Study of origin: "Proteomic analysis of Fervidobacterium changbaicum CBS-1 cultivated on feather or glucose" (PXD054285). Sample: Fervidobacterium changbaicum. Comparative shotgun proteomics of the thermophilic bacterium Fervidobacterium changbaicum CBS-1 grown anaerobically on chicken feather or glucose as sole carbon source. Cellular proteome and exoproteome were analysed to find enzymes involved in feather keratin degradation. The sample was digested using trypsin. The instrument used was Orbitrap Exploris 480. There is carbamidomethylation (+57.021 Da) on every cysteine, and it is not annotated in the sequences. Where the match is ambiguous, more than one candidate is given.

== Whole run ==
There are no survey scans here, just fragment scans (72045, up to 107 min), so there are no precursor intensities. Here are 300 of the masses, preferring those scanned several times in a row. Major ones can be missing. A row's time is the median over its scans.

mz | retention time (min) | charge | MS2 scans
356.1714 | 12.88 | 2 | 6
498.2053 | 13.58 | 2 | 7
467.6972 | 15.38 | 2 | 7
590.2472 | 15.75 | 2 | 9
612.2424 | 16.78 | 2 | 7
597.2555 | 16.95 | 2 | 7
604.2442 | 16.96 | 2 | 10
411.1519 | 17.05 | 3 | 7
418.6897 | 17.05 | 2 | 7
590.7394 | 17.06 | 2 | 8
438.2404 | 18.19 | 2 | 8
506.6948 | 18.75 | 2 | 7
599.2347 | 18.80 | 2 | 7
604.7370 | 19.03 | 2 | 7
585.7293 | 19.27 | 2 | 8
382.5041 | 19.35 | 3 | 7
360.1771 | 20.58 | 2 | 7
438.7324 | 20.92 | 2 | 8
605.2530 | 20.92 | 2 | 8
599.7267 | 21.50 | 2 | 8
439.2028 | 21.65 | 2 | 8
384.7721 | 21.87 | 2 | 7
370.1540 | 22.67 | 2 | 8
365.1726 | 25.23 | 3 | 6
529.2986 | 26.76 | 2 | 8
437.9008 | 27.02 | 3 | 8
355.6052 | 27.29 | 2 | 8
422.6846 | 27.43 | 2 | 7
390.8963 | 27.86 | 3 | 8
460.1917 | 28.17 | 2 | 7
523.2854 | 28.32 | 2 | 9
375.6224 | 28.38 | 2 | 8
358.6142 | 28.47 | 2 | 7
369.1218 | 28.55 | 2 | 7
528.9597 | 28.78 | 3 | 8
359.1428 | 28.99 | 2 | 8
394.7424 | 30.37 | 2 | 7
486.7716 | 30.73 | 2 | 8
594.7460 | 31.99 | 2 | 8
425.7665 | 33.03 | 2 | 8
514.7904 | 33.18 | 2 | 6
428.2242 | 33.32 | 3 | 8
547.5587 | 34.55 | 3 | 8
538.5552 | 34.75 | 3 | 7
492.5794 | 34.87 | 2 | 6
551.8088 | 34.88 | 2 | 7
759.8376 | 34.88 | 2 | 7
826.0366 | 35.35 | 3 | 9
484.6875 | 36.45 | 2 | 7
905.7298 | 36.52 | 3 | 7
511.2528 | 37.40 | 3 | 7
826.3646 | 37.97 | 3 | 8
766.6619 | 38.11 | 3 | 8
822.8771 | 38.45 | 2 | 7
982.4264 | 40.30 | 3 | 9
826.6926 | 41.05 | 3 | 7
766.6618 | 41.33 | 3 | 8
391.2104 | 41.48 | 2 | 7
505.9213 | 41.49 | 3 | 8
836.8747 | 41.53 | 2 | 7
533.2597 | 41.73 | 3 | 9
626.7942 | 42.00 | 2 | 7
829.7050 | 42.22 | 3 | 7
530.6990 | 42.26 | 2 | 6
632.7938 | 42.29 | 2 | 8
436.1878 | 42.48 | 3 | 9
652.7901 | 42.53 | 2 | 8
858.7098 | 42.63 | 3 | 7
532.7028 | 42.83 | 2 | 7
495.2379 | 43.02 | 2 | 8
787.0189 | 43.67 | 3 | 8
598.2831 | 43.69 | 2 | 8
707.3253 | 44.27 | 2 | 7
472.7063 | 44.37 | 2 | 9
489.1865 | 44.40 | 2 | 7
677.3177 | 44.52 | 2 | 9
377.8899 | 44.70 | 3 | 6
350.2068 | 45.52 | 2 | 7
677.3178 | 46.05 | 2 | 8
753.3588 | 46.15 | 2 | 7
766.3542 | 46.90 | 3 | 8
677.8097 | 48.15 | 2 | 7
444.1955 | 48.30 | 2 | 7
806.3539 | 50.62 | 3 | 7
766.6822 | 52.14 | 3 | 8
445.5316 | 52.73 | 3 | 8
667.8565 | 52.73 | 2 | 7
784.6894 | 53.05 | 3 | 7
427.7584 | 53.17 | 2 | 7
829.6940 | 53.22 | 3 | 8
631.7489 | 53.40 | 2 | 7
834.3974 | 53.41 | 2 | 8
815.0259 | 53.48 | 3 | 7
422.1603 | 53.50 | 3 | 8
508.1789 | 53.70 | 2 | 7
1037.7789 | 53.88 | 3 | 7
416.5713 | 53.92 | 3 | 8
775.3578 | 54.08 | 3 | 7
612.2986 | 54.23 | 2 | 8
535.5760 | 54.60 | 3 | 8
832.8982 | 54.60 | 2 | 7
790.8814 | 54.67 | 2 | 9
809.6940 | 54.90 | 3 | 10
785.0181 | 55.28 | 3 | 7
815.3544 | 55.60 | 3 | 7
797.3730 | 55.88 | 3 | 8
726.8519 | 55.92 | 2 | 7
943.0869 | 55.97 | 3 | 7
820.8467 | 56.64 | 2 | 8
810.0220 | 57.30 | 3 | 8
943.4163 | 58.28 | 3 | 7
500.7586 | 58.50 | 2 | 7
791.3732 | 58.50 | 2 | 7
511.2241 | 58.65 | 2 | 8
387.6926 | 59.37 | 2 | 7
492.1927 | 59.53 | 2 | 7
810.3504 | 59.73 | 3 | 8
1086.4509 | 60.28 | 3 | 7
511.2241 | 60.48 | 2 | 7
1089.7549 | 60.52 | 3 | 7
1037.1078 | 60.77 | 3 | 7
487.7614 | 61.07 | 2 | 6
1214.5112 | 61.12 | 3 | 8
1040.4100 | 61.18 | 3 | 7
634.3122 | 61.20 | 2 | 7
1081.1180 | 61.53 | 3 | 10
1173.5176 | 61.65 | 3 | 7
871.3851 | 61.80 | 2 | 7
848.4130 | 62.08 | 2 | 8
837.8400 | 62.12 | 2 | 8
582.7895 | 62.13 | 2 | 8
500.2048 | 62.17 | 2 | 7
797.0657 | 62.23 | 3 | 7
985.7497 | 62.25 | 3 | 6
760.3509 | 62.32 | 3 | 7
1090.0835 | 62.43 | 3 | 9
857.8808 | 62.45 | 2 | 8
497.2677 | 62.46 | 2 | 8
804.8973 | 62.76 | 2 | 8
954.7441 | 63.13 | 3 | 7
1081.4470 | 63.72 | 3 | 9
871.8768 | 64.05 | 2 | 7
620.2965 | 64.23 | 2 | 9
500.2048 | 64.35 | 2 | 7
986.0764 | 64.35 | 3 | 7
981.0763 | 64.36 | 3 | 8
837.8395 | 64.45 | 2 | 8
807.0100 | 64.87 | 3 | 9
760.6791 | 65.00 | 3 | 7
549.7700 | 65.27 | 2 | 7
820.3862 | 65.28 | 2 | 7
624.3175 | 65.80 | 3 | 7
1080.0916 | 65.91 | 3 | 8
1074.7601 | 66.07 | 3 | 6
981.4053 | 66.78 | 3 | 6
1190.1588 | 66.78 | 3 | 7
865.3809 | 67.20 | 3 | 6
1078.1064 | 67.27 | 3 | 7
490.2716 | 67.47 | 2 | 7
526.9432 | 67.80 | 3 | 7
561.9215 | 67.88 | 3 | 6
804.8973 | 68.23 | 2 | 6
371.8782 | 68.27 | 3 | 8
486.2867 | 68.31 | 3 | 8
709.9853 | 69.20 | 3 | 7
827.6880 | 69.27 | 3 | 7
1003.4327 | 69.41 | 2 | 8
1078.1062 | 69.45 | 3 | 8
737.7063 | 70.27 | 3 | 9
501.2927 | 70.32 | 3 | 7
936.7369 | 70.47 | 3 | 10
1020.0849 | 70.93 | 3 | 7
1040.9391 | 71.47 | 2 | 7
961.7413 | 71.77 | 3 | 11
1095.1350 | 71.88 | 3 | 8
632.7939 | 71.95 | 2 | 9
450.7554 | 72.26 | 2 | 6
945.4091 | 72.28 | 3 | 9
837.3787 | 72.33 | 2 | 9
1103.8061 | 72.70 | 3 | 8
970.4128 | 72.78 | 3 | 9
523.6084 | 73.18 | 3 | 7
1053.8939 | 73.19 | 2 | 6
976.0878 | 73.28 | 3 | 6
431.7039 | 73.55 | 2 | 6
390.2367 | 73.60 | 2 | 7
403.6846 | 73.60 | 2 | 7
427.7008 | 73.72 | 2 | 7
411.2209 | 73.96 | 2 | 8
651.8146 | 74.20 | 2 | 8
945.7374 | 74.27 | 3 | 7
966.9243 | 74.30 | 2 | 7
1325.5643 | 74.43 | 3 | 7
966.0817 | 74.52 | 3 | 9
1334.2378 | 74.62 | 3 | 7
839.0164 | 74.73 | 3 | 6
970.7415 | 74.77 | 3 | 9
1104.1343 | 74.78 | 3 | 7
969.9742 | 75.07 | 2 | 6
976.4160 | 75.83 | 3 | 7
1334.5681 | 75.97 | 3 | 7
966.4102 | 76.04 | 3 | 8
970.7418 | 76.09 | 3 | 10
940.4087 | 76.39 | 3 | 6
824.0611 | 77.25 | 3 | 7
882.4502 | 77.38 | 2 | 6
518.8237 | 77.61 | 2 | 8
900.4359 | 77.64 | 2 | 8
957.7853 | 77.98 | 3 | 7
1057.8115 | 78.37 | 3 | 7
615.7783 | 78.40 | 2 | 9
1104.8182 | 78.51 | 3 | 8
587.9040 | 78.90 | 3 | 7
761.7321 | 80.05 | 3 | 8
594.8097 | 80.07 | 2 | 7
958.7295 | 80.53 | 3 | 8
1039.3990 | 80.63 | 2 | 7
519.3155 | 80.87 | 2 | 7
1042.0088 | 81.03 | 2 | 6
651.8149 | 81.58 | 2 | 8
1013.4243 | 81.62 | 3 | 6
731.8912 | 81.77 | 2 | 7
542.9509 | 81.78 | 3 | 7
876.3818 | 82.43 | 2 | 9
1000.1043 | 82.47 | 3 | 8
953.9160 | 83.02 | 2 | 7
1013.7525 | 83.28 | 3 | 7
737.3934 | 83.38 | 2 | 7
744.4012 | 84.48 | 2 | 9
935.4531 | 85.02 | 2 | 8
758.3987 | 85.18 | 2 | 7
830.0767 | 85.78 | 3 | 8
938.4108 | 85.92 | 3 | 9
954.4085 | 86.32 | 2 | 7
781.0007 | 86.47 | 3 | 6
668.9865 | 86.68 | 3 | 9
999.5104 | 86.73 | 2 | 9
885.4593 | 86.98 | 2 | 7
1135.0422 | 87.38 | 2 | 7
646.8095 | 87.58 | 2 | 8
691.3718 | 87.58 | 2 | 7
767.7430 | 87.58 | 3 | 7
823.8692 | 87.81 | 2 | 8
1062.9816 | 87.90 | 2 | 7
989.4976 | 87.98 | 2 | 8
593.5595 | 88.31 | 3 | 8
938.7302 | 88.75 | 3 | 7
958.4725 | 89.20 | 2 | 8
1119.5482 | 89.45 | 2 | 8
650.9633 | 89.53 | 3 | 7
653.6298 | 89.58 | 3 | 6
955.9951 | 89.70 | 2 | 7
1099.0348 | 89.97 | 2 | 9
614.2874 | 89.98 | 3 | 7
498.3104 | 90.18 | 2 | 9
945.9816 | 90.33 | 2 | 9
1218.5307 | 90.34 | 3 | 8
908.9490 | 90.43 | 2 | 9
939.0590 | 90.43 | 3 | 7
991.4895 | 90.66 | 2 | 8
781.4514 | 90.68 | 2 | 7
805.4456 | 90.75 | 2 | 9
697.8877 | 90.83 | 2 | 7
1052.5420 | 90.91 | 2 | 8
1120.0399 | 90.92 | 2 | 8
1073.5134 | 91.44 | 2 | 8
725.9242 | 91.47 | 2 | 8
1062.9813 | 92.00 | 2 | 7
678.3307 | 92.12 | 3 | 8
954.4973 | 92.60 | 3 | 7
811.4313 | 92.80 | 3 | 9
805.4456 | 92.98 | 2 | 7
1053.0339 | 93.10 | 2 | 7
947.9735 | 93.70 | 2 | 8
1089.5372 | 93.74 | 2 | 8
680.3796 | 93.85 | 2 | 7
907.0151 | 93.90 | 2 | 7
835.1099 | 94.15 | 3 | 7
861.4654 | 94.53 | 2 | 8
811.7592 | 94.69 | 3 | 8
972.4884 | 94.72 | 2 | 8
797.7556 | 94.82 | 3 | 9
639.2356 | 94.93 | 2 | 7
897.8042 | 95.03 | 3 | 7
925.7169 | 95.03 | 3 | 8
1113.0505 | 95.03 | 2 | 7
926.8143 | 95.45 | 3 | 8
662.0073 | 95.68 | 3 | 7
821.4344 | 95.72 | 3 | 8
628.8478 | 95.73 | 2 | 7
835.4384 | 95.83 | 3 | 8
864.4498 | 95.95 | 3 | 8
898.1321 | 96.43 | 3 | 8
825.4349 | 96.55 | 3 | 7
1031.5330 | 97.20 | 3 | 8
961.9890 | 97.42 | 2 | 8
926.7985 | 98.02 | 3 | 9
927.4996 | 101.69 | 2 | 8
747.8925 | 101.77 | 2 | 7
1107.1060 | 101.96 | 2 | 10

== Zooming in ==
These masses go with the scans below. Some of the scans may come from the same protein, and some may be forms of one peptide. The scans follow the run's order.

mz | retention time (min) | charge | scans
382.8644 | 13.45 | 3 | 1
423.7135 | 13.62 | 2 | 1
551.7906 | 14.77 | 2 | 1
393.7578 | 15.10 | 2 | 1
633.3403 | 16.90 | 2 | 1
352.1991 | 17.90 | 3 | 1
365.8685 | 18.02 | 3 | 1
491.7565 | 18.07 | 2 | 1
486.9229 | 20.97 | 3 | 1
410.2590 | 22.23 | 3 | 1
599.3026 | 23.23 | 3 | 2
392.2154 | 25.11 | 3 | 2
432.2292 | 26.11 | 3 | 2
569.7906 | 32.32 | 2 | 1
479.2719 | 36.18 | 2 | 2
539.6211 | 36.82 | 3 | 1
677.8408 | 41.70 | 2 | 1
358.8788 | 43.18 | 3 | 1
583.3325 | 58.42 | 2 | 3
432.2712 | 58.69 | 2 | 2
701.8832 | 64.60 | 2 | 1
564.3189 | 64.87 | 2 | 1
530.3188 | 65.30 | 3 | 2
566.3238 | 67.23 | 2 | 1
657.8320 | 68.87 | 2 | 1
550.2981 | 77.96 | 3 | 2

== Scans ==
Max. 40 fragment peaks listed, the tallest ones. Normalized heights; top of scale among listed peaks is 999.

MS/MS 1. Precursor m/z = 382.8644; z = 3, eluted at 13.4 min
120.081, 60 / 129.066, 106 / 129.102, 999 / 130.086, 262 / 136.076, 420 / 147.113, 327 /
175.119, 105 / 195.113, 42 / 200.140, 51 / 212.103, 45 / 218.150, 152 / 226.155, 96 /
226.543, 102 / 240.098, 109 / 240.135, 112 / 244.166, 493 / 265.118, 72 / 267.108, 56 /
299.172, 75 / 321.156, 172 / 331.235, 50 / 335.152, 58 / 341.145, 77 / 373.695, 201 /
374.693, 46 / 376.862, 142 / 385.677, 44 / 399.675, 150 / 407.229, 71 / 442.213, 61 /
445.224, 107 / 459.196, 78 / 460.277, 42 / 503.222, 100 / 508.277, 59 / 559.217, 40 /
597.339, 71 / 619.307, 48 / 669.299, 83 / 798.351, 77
Best match: EKYEHEIAK (confidence 0.99)
Annotated peaks: 147.113 y1, 218.150 y2, 331.235 y3, 460.277 y4, 597.339 y5, 299.172 y5^2, 445.224 y7^2, 129.102 y1-H2O, 130.086 y1-NH3, 200.140 y2-H2O, 240.135 b2-H2O, 669.299 b5-H2O, 335.152 b5-H2O^2, 798.351 b6-H2O, 399.675 b6-H2O^2, 376.862 precursor-H2O^3, 559.217 YEHE internal, 136.076 immonium Y

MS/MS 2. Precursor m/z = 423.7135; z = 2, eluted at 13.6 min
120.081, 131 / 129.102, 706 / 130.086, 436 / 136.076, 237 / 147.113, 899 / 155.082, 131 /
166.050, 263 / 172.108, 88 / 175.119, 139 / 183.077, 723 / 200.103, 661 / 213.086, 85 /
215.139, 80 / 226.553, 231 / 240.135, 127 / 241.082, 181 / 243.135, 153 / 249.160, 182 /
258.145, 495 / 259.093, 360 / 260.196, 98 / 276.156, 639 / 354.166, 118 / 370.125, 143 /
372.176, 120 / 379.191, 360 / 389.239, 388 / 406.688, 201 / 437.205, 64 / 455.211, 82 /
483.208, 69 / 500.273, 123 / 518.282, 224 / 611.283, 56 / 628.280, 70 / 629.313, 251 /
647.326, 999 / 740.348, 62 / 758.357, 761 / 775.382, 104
Best match: AQEEIEK (confidence 0.99)
Annotated peaks: 147.113 y1, 276.156 y2, 389.239 y3, 518.282 y4, 647.326 y5, 775.382 y6, 200.103 b2, 129.102 y1-H2O, 130.086 y1-NH3, 258.145 y2-H2O, 500.273 y4-H2O, 629.313 y5-H2O, 758.357 y6-NH3, 379.191 y6-H2O^2, 183.077 b2-NH3, 172.108 a2, 215.139 EI-CO internal, 241.082 EE-H2O internal, 243.135 EI internal, 259.093 EE internal, 354.166 EEI-H2O internal, 372.176 EEI internal

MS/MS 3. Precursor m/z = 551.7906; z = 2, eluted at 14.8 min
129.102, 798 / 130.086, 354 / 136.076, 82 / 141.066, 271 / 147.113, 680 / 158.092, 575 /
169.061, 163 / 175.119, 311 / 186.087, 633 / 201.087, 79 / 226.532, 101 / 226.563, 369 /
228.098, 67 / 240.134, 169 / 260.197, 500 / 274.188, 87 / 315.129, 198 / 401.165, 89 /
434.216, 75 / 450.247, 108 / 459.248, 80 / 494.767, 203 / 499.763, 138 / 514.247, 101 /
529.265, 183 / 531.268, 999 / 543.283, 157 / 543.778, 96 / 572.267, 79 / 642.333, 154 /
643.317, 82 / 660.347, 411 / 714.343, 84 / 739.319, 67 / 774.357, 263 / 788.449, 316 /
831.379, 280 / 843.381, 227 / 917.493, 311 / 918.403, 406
Best match: NAEKEAAEIK (confidence 0.99)
Annotated peaks: 147.113 y1, 260.197 y2, 660.347 y6, 788.449 y7, 917.493 y8, 459.248 y8^2, 494.767 y9^2, 186.087 b2, 315.129 b3, 572.267 b5, 714.343 b7, 843.381 b8, 129.102 y1-H2O, 130.086 y1-NH3, 450.247 y8-H2O^2, 169.061 b2-NH3, 158.092 a2, 543.283 precursor-NH3^2, 201.087 AE internal, 401.165 EAAE internal

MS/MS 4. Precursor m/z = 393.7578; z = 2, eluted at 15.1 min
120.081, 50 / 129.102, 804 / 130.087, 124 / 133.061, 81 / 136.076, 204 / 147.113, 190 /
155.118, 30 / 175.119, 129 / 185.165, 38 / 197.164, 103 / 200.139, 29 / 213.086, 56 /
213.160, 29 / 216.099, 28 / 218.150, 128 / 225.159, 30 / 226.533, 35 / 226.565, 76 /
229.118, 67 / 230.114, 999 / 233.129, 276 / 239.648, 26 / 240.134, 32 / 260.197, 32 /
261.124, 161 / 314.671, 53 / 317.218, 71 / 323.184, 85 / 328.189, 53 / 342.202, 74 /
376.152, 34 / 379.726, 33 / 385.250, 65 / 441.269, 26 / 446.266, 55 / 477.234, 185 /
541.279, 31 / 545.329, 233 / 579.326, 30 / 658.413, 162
Best match: KIVEVAK (confidence 0.98)
Annotated peaks: 147.113 y1, 218.150 y2, 317.218 y3, 545.329 y5, 658.413 y6, 129.102 y1-H2O, 130.087 y1-NH3, 200.139 y2-H2O, 225.159 b2-NH3, 328.189 VEV internal, 342.202 IVE internal, 441.269 IVEV internal

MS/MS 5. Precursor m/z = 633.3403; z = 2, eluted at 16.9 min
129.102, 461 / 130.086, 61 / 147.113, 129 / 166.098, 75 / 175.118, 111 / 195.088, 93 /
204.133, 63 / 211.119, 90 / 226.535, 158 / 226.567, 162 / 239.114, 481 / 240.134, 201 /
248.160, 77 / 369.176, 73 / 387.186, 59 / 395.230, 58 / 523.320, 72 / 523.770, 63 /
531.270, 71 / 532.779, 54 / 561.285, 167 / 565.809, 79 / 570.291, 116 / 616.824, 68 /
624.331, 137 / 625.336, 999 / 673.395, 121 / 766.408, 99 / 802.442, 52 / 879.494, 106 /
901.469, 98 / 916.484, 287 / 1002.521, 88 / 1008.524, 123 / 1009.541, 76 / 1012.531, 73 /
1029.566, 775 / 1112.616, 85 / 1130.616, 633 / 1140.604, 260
Best match: EKEIQDKFTK (confidence 0.99)
Annotated peaks: 147.113 y1, 248.160 y2, 395.230 y3, 523.320 y4, 766.408 y6, 879.494 y7, 1008.524 y8, 387.186 b3, 129.102 y1-H2O, 130.086 y1-NH3, 240.134 b2-H2O, 369.176 b3-H2O, 624.331 precursor-H2O^2

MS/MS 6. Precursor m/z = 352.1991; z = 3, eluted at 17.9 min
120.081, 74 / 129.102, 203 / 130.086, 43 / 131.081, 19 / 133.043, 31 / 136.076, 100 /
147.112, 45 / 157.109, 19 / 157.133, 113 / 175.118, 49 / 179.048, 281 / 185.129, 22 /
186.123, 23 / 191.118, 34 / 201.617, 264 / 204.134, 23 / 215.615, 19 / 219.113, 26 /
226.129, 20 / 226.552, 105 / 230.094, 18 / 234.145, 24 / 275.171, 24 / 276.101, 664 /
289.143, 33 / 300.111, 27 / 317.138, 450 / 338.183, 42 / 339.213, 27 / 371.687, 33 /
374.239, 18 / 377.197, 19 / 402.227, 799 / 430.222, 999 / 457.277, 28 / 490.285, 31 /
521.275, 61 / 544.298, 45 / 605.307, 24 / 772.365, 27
Best match: KLAHDIAMR (confidence 0.85)
Annotated peaks: 175.118 y1, 377.197 y3, 490.285 y4, 605.307 y5, 371.687 y6^2, 157.109 y1-H2O

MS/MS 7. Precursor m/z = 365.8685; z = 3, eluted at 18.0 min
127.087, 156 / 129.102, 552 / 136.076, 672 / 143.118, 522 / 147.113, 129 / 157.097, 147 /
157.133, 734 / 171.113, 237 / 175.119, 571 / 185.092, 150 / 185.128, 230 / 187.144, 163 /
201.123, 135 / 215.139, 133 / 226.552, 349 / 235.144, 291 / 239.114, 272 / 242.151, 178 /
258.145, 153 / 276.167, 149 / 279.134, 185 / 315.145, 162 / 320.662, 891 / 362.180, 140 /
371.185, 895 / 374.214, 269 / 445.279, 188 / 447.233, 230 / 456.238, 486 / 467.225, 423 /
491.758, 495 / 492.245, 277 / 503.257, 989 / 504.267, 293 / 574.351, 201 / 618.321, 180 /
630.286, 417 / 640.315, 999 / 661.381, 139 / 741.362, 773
Best match: LAGLTHEQAR (confidence 0.50); else LAGITHEQAR (confidence 0.50)
Annotated peaks, assuming the first: 175.119 y1, 374.214 y3, 503.257 y4, 640.315 y5, 320.662 y5^2, 741.362 y6, 371.185 y6^2, 456.238 y8^2, 491.758 y9^2, 185.128 b2, 242.151 b3, 362.180 y6-H2O^2, 447.233 y8-H2O^2, 157.133 a2, 143.118 GL-CO internal, 171.113 GL internal, 187.144 LT-CO internal, 215.139 LT internal, 239.114 TH internal

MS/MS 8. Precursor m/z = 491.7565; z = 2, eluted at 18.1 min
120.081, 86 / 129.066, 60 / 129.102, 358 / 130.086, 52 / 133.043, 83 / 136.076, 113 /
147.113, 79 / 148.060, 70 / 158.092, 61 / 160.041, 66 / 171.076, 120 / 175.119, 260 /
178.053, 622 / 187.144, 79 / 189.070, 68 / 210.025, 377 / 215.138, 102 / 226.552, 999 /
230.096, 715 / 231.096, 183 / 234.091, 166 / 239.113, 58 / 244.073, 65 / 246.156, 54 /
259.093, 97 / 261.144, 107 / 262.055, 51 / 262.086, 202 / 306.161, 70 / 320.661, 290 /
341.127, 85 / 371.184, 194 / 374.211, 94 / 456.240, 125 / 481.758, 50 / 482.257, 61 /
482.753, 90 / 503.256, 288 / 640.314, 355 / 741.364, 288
Best match: AGLTHEQAR (confidence 0.95); else AGITHEQAR (confidence 0.05)
Annotated peaks, assuming the first: 175.119 y1, 246.156 y2, 374.211 y3, 503.256 y4, 640.314 y5, 320.661 y5^2, 741.364 y6, 371.184 y6^2, 456.240 y8^2, 129.066 b2, 158.092 y1-NH3, 482.753 precursor-H2O^2

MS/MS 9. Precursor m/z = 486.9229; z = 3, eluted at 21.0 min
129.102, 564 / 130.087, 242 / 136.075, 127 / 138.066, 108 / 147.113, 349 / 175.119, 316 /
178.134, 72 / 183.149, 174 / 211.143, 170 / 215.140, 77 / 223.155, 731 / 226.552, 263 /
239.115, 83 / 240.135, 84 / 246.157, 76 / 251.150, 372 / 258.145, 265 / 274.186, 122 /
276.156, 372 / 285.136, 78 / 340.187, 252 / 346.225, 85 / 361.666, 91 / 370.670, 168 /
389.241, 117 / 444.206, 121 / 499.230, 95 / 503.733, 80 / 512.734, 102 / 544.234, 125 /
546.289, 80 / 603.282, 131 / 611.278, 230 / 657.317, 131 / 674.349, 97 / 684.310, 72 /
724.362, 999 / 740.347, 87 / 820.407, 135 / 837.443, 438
Best match: REEEIKQLEER (confidence 0.85)
Annotated peaks: 175.119 y1, 546.289 y4, 674.349 y5, 544.234 b4, 657.317 b5

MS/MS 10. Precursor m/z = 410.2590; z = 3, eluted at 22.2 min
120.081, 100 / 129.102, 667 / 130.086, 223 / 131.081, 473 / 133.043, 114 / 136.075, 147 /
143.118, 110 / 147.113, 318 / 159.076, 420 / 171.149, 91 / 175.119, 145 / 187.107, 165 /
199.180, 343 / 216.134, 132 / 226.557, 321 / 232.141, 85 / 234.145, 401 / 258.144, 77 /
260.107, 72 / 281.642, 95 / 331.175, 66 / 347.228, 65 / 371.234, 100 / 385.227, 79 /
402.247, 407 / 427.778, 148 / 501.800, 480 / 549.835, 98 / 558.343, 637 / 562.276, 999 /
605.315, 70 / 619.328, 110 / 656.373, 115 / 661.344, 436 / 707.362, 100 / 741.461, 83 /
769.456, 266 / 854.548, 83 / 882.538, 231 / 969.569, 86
Best match: ILKREELLSK (confidence 0.99)
Annotated peaks: 147.113 y1, 234.145 y2, 347.228 y3, 501.800 y8^2, 558.343 y9^2, 769.456 b6, 385.227 b6^2, 882.538 b7, 129.102 y1-H2O, 130.086 y1-NH3, 216.134 y2-H2O, 199.180 a2, 741.461 a6, 854.548 a7

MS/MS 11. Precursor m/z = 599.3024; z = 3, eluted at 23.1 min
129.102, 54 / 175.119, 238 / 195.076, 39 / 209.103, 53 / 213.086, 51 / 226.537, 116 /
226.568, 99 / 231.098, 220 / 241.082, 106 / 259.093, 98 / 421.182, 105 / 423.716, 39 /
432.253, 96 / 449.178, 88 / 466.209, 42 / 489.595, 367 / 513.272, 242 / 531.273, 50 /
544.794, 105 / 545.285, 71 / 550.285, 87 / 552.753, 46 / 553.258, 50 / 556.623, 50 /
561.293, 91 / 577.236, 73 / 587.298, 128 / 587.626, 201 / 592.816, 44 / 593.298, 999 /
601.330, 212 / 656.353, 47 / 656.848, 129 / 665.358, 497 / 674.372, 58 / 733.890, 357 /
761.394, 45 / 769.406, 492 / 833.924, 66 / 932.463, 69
Best match: EEAHQIREEIEKER (confidence 0.99)
Annotated peaks: 175.119 y1, 432.253 y3, 561.293 y4, 674.372 y5, 932.463 y7, 544.794 y8^2, 601.330 y9^2, 665.358 y10^2, 733.890 y11^2, 489.595 y11^3, 769.406 y12^2, 513.272 y12^3, 833.924 y13^2, 259.093 b2, 592.816 y9-NH3^2, 656.353 y10-H2O^2, 656.848 y10-NH3^2, 241.082 b2-H2O, 449.178 b4-H2O, 577.236 b5-H2O, 423.716 b7-H2O^2, 552.753 b9-H2O^2, 553.258 b9-NH3^2, 231.098 a2, 593.298 precursor-H2O^3, 209.103 AH internal

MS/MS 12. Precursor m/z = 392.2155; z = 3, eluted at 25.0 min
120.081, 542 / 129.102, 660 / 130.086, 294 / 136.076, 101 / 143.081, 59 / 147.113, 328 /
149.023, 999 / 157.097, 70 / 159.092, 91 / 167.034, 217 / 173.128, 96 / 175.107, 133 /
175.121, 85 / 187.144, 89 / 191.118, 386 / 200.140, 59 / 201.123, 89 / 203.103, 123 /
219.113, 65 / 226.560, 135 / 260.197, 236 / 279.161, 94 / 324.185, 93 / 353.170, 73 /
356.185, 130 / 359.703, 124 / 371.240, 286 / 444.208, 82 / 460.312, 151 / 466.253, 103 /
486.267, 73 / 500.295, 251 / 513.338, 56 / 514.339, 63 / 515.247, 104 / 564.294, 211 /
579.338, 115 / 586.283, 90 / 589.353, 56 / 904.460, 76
Best match: AAKEDAESIIK (confidence 0.98)
Annotated peaks: 147.113 y1, 260.197 y2, 187.144 y3^2, 460.312 y4, 589.353 y5, 904.460 y8, 143.081 b2, 515.247 b5, 586.283 b6, 129.102 y1-H2O, 130.086 y1-NH3, 444.208 AKED internal

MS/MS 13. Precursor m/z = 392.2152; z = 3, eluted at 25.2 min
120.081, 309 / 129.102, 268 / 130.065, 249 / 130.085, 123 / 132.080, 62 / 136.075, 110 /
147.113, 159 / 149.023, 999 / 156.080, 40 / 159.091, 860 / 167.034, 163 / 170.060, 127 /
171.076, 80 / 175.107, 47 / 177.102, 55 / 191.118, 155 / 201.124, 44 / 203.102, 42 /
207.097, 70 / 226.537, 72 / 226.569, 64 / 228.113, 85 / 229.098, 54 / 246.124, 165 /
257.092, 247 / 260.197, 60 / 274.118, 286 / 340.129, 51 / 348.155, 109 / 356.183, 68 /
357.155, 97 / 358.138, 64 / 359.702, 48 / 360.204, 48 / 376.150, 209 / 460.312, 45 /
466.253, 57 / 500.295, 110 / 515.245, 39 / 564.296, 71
The same precursor as scan 12 and at about the same time. The peaks in common include scan 12's b5, y1, y2 and y4.
Best match: AAKEDAESIIK (confidence 0.80); else AAKEDAETIVK (confidence 0.05)
Annotated peaks, assuming the first: 147.113 y1, 260.197 y2, 460.312 y4, 515.245 b5, 129.102 y1-H2O, 130.085 y1-NH3

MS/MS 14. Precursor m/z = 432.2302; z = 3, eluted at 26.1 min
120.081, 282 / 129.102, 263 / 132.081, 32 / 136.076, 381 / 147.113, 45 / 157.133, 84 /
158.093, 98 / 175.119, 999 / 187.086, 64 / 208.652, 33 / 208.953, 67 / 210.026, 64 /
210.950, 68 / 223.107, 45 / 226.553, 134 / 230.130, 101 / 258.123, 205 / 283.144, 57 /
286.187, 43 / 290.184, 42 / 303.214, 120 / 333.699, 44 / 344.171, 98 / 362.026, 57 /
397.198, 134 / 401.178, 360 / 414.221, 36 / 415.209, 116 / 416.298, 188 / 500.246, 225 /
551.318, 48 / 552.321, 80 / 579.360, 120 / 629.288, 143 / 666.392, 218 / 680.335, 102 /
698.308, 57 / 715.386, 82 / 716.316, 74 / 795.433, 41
Best match: REDVESYIKR (confidence 0.99)
Annotated peaks: 175.119 y1, 303.214 y2, 416.298 y3, 208.652 y3^2, 579.360 y4, 290.184 y4^2, 666.392 y5, 333.699 y5^2, 795.433 y6, 401.178 b3, 500.246 b4, 629.288 b5, 716.316 b6, 158.093 y1-NH3, 286.187 y2-NH3, 698.308 b6-H2O, 136.076 immonium Y

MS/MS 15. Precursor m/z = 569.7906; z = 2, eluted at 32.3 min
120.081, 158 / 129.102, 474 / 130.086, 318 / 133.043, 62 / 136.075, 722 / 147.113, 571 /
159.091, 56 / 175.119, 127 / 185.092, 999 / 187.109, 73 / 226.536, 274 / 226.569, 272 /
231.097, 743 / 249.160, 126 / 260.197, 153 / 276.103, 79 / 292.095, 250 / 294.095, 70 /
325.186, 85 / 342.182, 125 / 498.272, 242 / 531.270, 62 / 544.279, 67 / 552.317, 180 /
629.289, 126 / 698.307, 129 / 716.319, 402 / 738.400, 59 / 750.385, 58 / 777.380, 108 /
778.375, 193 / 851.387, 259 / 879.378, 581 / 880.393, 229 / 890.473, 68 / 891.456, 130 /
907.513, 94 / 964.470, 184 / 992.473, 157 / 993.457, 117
Against scan 14, the neutral mass is about 156.10 Da lighter. Shared peaks include scan 14's b5 and b6. Moved by the same mass: that scan's y2 to 147.113 (y1 here), y3 to 260.197 (y2 here).
Best match: REDVESYIK (confidence 0.85)
Annotated peaks: 147.113 y1, 260.197 y2, 738.400 y6, 629.289 b5, 716.319 b6, 879.378 b7, 992.473 b8, 129.102 y1-H2O, 130.086 y1-NH3, 964.470 y8-H2O, 698.307 b6-H2O, 851.387 a7, 136.075 immonium Y

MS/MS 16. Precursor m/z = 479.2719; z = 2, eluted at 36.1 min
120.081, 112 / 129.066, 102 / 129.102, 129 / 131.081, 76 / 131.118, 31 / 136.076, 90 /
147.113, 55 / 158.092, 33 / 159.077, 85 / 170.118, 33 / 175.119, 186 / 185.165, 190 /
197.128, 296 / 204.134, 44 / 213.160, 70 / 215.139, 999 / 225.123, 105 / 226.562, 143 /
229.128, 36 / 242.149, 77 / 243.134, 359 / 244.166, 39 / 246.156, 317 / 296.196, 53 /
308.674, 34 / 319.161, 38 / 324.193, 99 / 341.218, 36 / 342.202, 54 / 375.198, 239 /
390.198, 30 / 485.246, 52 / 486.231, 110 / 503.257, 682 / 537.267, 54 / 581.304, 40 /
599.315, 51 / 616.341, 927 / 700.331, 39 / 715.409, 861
Best match: EIVLQEAR (confidence 0.99)
Annotated peaks: 175.119 y1, 246.156 y2, 375.198 y3, 503.257 y4, 616.341 y5, 308.674 y5^2, 715.409 y6, 243.134 b2, 342.202 b3, 158.092 y1-NH3, 229.128 y2-NH3, 485.246 y4-H2O, 486.231 y4-NH3, 599.315 y5-NH3, 225.123 b2-H2O, 324.193 b3-H2O, 215.139 a2, 185.165 IV-CO internal, 213.160 IV internal, 242.149 LQ internal, 341.218 VLQ internal

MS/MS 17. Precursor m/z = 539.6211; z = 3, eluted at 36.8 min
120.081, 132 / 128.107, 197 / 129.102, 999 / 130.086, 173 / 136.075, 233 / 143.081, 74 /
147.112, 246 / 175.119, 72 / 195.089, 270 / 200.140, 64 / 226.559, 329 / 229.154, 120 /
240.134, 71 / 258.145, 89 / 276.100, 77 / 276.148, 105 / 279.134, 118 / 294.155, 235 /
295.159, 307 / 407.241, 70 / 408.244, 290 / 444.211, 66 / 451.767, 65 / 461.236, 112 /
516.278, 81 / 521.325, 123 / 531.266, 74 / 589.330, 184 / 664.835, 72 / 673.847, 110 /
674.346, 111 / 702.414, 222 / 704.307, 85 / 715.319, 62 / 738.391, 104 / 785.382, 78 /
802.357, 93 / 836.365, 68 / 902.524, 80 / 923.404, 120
Compared with scan 12, the neutral mass is about 442.22 Da heavier. Shared peaks include scan 12's b2 and y1. Shifted by that mass: scan 12's y2 to 702.414 (y6 here), y4 to 902.524 (y8 here).
Best match: AAKEDAESIIKNAEK (confidence 0.99)
Annotated peaks: 147.112 y1, 461.236 y4, 589.330 y5, 702.414 y6, 902.524 y8, 451.767 y8^2, 673.847 y12^2, 143.081 b2, 715.319 b7, 802.357 b8, 129.102 y1-H2O, 130.086 y1-NH3, 258.145 y2-H2O, 444.211 y4-NH3, 664.835 y12-H2O^2, 674.346 y12^2 iso1

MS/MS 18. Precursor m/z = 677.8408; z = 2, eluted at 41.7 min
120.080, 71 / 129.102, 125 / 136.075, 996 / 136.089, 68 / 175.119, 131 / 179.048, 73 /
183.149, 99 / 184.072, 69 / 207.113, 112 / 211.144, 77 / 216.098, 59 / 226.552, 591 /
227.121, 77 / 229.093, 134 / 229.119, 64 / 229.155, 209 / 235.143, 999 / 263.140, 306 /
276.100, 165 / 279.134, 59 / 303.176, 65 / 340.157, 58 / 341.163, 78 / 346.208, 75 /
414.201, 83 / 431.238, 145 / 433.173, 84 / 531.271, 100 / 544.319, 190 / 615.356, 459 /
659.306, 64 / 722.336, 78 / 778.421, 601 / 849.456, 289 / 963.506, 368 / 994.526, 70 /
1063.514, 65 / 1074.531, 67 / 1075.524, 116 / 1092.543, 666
Best match: YVENAYAIQAGR (confidence 0.99)
Annotated peaks: 175.119 y1, 303.176 y3, 431.238 y4, 544.319 y5, 615.356 y6, 778.421 y7, 849.456 y8, 963.506 y9, 1092.543 y10, 263.140 b2, 1074.531 y10-H2O, 1075.524 y10-NH3, 235.143 a2, 229.119 VE internal, 414.201 VENA internal, 136.075 immonium Y

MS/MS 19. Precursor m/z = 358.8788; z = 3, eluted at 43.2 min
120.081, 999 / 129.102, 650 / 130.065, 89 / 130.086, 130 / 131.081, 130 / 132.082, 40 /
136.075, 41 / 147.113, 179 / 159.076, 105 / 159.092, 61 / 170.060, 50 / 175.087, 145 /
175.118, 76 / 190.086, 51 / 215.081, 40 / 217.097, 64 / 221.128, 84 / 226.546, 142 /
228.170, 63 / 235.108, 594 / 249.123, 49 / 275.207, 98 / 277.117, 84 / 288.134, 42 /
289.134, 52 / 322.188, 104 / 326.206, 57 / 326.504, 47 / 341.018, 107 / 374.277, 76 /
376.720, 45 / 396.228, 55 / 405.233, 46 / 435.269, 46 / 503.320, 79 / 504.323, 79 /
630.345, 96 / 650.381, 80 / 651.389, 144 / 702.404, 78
Best match: LMKLEEIAK (confidence 0.90)
Annotated peaks: 147.113 y1, 702.404 y6, 129.102 y1-H2O, 130.086 y1-NH3

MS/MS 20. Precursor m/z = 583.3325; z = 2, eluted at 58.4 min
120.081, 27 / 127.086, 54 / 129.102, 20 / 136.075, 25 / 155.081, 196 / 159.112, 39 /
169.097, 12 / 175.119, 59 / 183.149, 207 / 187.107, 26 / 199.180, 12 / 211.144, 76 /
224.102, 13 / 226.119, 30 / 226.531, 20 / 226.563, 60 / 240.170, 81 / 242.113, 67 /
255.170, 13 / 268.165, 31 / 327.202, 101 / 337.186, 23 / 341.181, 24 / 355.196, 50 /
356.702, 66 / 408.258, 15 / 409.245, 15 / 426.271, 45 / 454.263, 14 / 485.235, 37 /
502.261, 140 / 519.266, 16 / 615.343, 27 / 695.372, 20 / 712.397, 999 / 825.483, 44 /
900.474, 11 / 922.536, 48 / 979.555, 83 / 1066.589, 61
Best match: VSGPIPLPTER (confidence 0.99)
Annotated peaks: 175.119 y1, 502.261 y4, 615.343 y5, 712.397 y6, 356.702 y6^2, 825.483 y7, 922.536 y8, 979.555 y9, 1066.589 y10, 187.107 b2, 341.181 b4, 454.263 b5, 485.235 y4-NH3, 695.372 y6-NH3, 169.097 b2-H2O, 226.119 b3-H2O, 159.112 a2, 426.271 a5, 127.086 GP-CO internal, 155.081 GP internal, 183.149 PI-CO internal, 211.144 PI internal, 224.102 SGP-H2O internal, 242.113 SGP internal, 268.165 GPI internal, 355.196 SGPI internal, 409.245 PLPT internal

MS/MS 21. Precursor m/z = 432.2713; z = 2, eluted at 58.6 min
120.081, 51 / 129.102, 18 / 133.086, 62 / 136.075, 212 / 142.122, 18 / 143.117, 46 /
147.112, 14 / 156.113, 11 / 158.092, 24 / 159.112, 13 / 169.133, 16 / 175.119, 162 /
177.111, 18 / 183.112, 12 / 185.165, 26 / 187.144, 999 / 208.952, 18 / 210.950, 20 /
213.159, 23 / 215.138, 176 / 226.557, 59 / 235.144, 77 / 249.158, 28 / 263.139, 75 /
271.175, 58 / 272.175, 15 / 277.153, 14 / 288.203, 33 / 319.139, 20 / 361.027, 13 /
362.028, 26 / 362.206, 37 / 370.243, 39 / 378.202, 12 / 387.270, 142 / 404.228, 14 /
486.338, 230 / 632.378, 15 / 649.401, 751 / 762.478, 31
Best match: TLYVVLR (confidence 0.99)
Annotated peaks: 175.119 y1, 288.203 y2, 387.270 y3, 486.338 y4, 649.401 y5, 762.478 y6, 215.138 b2, 378.202 b3, 158.092 y1-NH3, 271.175 y2-NH3, 370.243 y3-NH3, 632.378 y5-NH3, 187.144 a2, 185.165 VL-CO internal, 213.159 VL internal, 235.144 YV-CO internal, 249.158 LY-CO internal, 263.139 YV internal, 277.153 LY internal, 362.206 YVV internal, 136.075 immonium Y

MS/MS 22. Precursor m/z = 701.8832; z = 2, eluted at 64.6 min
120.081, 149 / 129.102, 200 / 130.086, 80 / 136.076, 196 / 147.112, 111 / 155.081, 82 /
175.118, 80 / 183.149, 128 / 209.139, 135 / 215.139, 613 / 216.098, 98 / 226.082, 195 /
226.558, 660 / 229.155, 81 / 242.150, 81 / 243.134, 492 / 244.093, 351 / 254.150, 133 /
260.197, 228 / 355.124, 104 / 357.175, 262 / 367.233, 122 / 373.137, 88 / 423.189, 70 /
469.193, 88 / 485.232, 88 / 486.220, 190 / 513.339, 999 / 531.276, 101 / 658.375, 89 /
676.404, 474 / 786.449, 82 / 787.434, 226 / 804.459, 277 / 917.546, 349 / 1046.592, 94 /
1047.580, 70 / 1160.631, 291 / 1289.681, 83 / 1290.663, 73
Best match: IENELQYPGVLK (confidence 0.99)
Annotated peaks: 147.112 y1, 260.197 y2, 513.339 y5, 676.404 y6, 804.459 y7, 917.546 y8, 1046.592 y9, 1160.631 y10, 1289.681 y11, 243.134 b2, 357.175 b3, 486.220 b4, 129.102 y1-H2O, 130.086 y1-NH3, 787.434 y7-NH3, 469.193 b4-NH3, 215.139 a2, 155.081 PG internal, 216.098 EN-CO internal, 226.082 EN-H2O internal, 242.150 LQ internal, 244.093 EN internal, 254.150 PGV internal, 355.124 ENE-H2O internal, 367.233 PGVL internal, 373.137 ENE internal, 485.232 NELQ internal, 136.076 immonium Y

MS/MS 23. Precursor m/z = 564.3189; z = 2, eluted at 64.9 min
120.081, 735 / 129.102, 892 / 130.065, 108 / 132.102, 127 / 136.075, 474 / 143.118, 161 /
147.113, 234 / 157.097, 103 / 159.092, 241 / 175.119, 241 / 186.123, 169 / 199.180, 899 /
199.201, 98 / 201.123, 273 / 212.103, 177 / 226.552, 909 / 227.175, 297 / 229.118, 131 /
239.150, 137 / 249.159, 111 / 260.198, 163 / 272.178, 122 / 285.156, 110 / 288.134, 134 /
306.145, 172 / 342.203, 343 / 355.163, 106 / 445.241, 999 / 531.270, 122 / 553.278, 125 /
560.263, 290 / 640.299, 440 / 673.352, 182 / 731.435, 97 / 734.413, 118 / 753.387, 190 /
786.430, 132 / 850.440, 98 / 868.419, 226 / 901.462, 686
Best match: LIDIIDPNSK (confidence 0.99)
Annotated peaks: 147.113 y1, 445.241 y4, 560.263 y5, 673.352 y6, 786.430 y7, 901.462 y8, 227.175 b2, 342.203 b3, 129.102 y1-H2O, 199.180 a2

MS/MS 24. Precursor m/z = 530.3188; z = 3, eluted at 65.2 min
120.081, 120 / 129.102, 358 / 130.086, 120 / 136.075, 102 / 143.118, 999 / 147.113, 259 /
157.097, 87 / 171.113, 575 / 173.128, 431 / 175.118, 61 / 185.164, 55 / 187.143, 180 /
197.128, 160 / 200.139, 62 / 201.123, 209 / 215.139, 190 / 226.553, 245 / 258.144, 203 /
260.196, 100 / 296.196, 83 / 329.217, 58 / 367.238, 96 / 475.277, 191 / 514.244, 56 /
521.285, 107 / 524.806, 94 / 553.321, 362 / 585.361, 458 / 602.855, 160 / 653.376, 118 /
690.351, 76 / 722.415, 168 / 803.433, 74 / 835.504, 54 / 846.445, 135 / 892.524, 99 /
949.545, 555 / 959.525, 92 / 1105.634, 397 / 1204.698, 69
Best match: AVITVGVGGLHPEVIK (confidence 0.99)
Annotated peaks: 147.113 y1, 260.196 y2, 585.361 y5, 722.415 y6, 835.504 y7, 892.524 y8, 949.545 y9, 475.277 y9^2, 524.806 y10^2, 1105.634 y11, 553.321 y11^2, 1204.698 y12, 602.855 y12^2, 653.376 y13^2, 171.113 b2, 129.102 y1-H2O, 130.086 y1-NH3, 367.238 b4-H2O, 143.118 a2, 157.097 VG internal, 173.128 TV-CO internal, 187.143 IT-CO internal, 197.128 IT-H2O internal, 201.123 TV internal, 215.139 IT internal, 258.144 TVG internal

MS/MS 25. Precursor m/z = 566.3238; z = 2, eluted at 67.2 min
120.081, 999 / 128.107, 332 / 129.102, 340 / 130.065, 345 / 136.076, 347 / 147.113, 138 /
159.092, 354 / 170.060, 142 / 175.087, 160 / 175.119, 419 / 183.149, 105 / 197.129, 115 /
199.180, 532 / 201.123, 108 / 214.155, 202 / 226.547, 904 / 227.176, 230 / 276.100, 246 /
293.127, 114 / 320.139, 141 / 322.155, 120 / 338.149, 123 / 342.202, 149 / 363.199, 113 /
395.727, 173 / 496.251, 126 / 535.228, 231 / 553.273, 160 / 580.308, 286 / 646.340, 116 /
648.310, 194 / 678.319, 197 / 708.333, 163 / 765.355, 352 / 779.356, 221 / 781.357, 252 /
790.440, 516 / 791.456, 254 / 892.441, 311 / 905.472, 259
Best match: ILDPLGYNVK (confidence 0.90)
Annotated peaks: 147.113 y1, 580.308 y5, 790.440 y7, 395.727 y7^2, 905.472 y8, 227.176 b2, 342.202 b3, 129.102 y1-H2O, 199.180 a2, 136.076 immonium Y
Likely interfering peptide: QILMIGGMDR (2+, m/z 567.29): 175.119 y1, 535.228 y5, 648.310 y6, 779.356 y7, 892.441 y8

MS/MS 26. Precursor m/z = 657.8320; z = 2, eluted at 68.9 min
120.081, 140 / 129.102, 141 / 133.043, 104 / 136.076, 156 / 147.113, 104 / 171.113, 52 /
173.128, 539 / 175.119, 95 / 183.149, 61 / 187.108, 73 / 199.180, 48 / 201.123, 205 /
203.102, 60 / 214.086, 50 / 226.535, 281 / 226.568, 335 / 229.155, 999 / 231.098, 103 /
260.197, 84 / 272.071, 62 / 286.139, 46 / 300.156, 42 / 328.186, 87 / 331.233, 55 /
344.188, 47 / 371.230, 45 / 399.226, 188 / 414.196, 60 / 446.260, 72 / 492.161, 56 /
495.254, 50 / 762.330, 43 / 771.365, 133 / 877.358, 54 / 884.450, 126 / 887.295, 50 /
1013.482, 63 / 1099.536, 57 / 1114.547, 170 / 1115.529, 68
Best match: TVTELFENAYK (confidence 0.95)
Annotated peaks: 147.113 y1, 495.254 y4, 771.365 y6, 884.450 y7, 1013.482 y8, 1114.547 y9, 201.123 b2, 129.102 y1-H2O, 173.128 a2, 120.081 immonium F, 136.076 immonium Y

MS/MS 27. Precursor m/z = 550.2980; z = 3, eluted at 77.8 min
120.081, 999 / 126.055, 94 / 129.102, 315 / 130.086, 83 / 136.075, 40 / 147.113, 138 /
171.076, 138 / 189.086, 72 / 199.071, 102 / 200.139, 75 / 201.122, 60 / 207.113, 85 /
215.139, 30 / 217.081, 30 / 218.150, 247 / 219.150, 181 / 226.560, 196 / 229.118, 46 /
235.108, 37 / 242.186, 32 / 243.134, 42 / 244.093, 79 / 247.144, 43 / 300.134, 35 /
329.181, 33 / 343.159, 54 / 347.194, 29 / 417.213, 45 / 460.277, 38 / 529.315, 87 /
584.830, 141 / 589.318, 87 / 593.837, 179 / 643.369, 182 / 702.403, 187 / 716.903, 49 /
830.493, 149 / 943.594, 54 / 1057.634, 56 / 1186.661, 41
Best match: ESFVENLKIELEAK (confidence 0.99)
Annotated peaks: 147.113 y1, 218.150 y2, 347.194 y3, 460.277 y4, 589.318 y5, 702.403 y6, 830.493 y7, 943.594 y8, 1057.634 y9, 529.315 y9^2, 1186.661 y10, 593.837 y10^2, 643.369 y11^2, 716.903 y12^2, 217.081 b2, 129.102 y1-H2O, 130.086 y1-NH3, 200.139 y2-H2O, 201.122 y2-NH3, 329.181 y3-H2O, 584.830 y10-H2O^2, 199.071 b2-H2O, 189.086 a2, 207.113 SF-CO internal, 215.139 IE-CO internal, 219.150 FV-CO internal, 229.118 VE internal, 235.108 SF internal, 242.186 LK internal, 243.134 IE internal, 244.093 EN internal, 247.144 FV internal, 343.159 VEN internal, 120.081 immonium F

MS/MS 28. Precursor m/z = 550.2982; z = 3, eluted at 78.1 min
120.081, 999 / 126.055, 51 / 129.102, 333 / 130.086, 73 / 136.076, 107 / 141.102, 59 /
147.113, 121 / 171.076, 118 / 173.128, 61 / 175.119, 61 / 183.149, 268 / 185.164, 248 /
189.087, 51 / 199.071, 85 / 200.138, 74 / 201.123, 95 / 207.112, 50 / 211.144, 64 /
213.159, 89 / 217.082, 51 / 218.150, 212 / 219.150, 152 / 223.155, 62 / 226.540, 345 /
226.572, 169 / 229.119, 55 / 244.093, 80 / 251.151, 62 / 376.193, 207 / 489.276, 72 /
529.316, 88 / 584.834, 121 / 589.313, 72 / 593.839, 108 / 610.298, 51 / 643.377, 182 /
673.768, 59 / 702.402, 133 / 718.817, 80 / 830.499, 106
The same precursor as scan 27 and at about the same time. Recurring here: scan 27's b2, y1, y2, y6, y7, y9^2, y10^2 and y11^2.
Best match: ESFVENLKIELEAK (confidence 0.99)
Annotated peaks: 147.113 y1, 218.150 y2, 702.402 y6, 830.499 y7, 529.316 y9^2, 593.839 y10^2, 643.377 y11^2, 217.082 b2, 129.102 y1-H2O, 130.086 y1-NH3, 200.138 y2-H2O, 201.123 y2-NH3, 584.834 y10-H2O^2, 199.071 b2-H2O, 189.087 a2, 229.119 VE internal, 244.093 EN internal, 120.081 immonium F

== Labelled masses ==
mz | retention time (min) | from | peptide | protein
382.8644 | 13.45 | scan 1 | EKYEHEIAK | rny
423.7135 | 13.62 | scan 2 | AQEEIEK | rny
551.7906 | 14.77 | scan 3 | NAEKEAAEIK | rny
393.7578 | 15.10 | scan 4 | KIVEVAK | rpsJ
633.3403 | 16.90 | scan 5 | EKEIQDKFTK | rny
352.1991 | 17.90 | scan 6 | KLAHDIAMR | rny
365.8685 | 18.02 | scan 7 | LAGLTHEQAR (I or L uncertain) | rny
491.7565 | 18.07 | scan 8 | AGLTHEQAR | rny
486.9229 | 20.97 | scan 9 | REEEIKQLEER | rny
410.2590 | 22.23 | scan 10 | ILKREELLSK | rny
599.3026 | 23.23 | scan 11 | EEAHQIREEIEKER | rny
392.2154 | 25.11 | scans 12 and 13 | AAKEDAESIIK | rny
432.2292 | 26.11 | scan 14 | REDVESYIKR | rny
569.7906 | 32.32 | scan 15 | REDVESYIK | rny
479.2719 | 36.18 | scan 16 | EIVLQEAR | rny
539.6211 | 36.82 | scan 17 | AAKEDAESIIKNAEK | rny
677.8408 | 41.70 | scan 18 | YVENAYAIQAGR | rny
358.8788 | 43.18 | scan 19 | LMKLEEIAK | rny
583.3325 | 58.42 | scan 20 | VSGPIPLPTER | rpsJ
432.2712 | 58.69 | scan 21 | TLYVVLR | rpsJ
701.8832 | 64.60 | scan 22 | IENELQYPGVLK | rny
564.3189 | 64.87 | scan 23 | LIDIIDPNSK | rpsJ
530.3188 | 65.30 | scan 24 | AVITVGVGGLHPEVIK | rny
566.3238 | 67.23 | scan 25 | ILDPLGYNVK | Zinc ABC transporter substrate-binding protein (A0ABX5QUH4)
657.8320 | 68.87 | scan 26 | TVTELFENAYK | Zinc ABC transporter substrate-binding protein (A0ABX5QUH4)
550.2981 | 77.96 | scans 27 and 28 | ESFVENLKIELEAK | rny

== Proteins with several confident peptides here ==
- Scans 1, 2, 3, 5, 6, 7, 8, 9, 10, 11, 12, 14, 15, 16, 17, 18, 19, 22, 24, 27 and 28: 20 peptides of Ribonuclease Y (rny, A0AAE6CET6). These scans cover residues 27-33, 37-57, 66-79, 82-102, 111-124, 132-168, 301-316, 430-448, 452-463 and 481-501 of its 515 residues. Scan 13 may belong here too.
- Scans 4, 20, 21 and 23: 4 peptides of Small ribosomal subunit protein uS10 (rpsJ, A0ABX5QRJ5). These scans cover residues 24-30, 36-53 and 73-82 of its 102 residues.
- Scans 25 and 26: 2 peptides of Zinc ABC transporter substrate-binding protein (CBS1_03460, A0ABX5QUH4). These scans cover residues 246-266 of its 275 residues.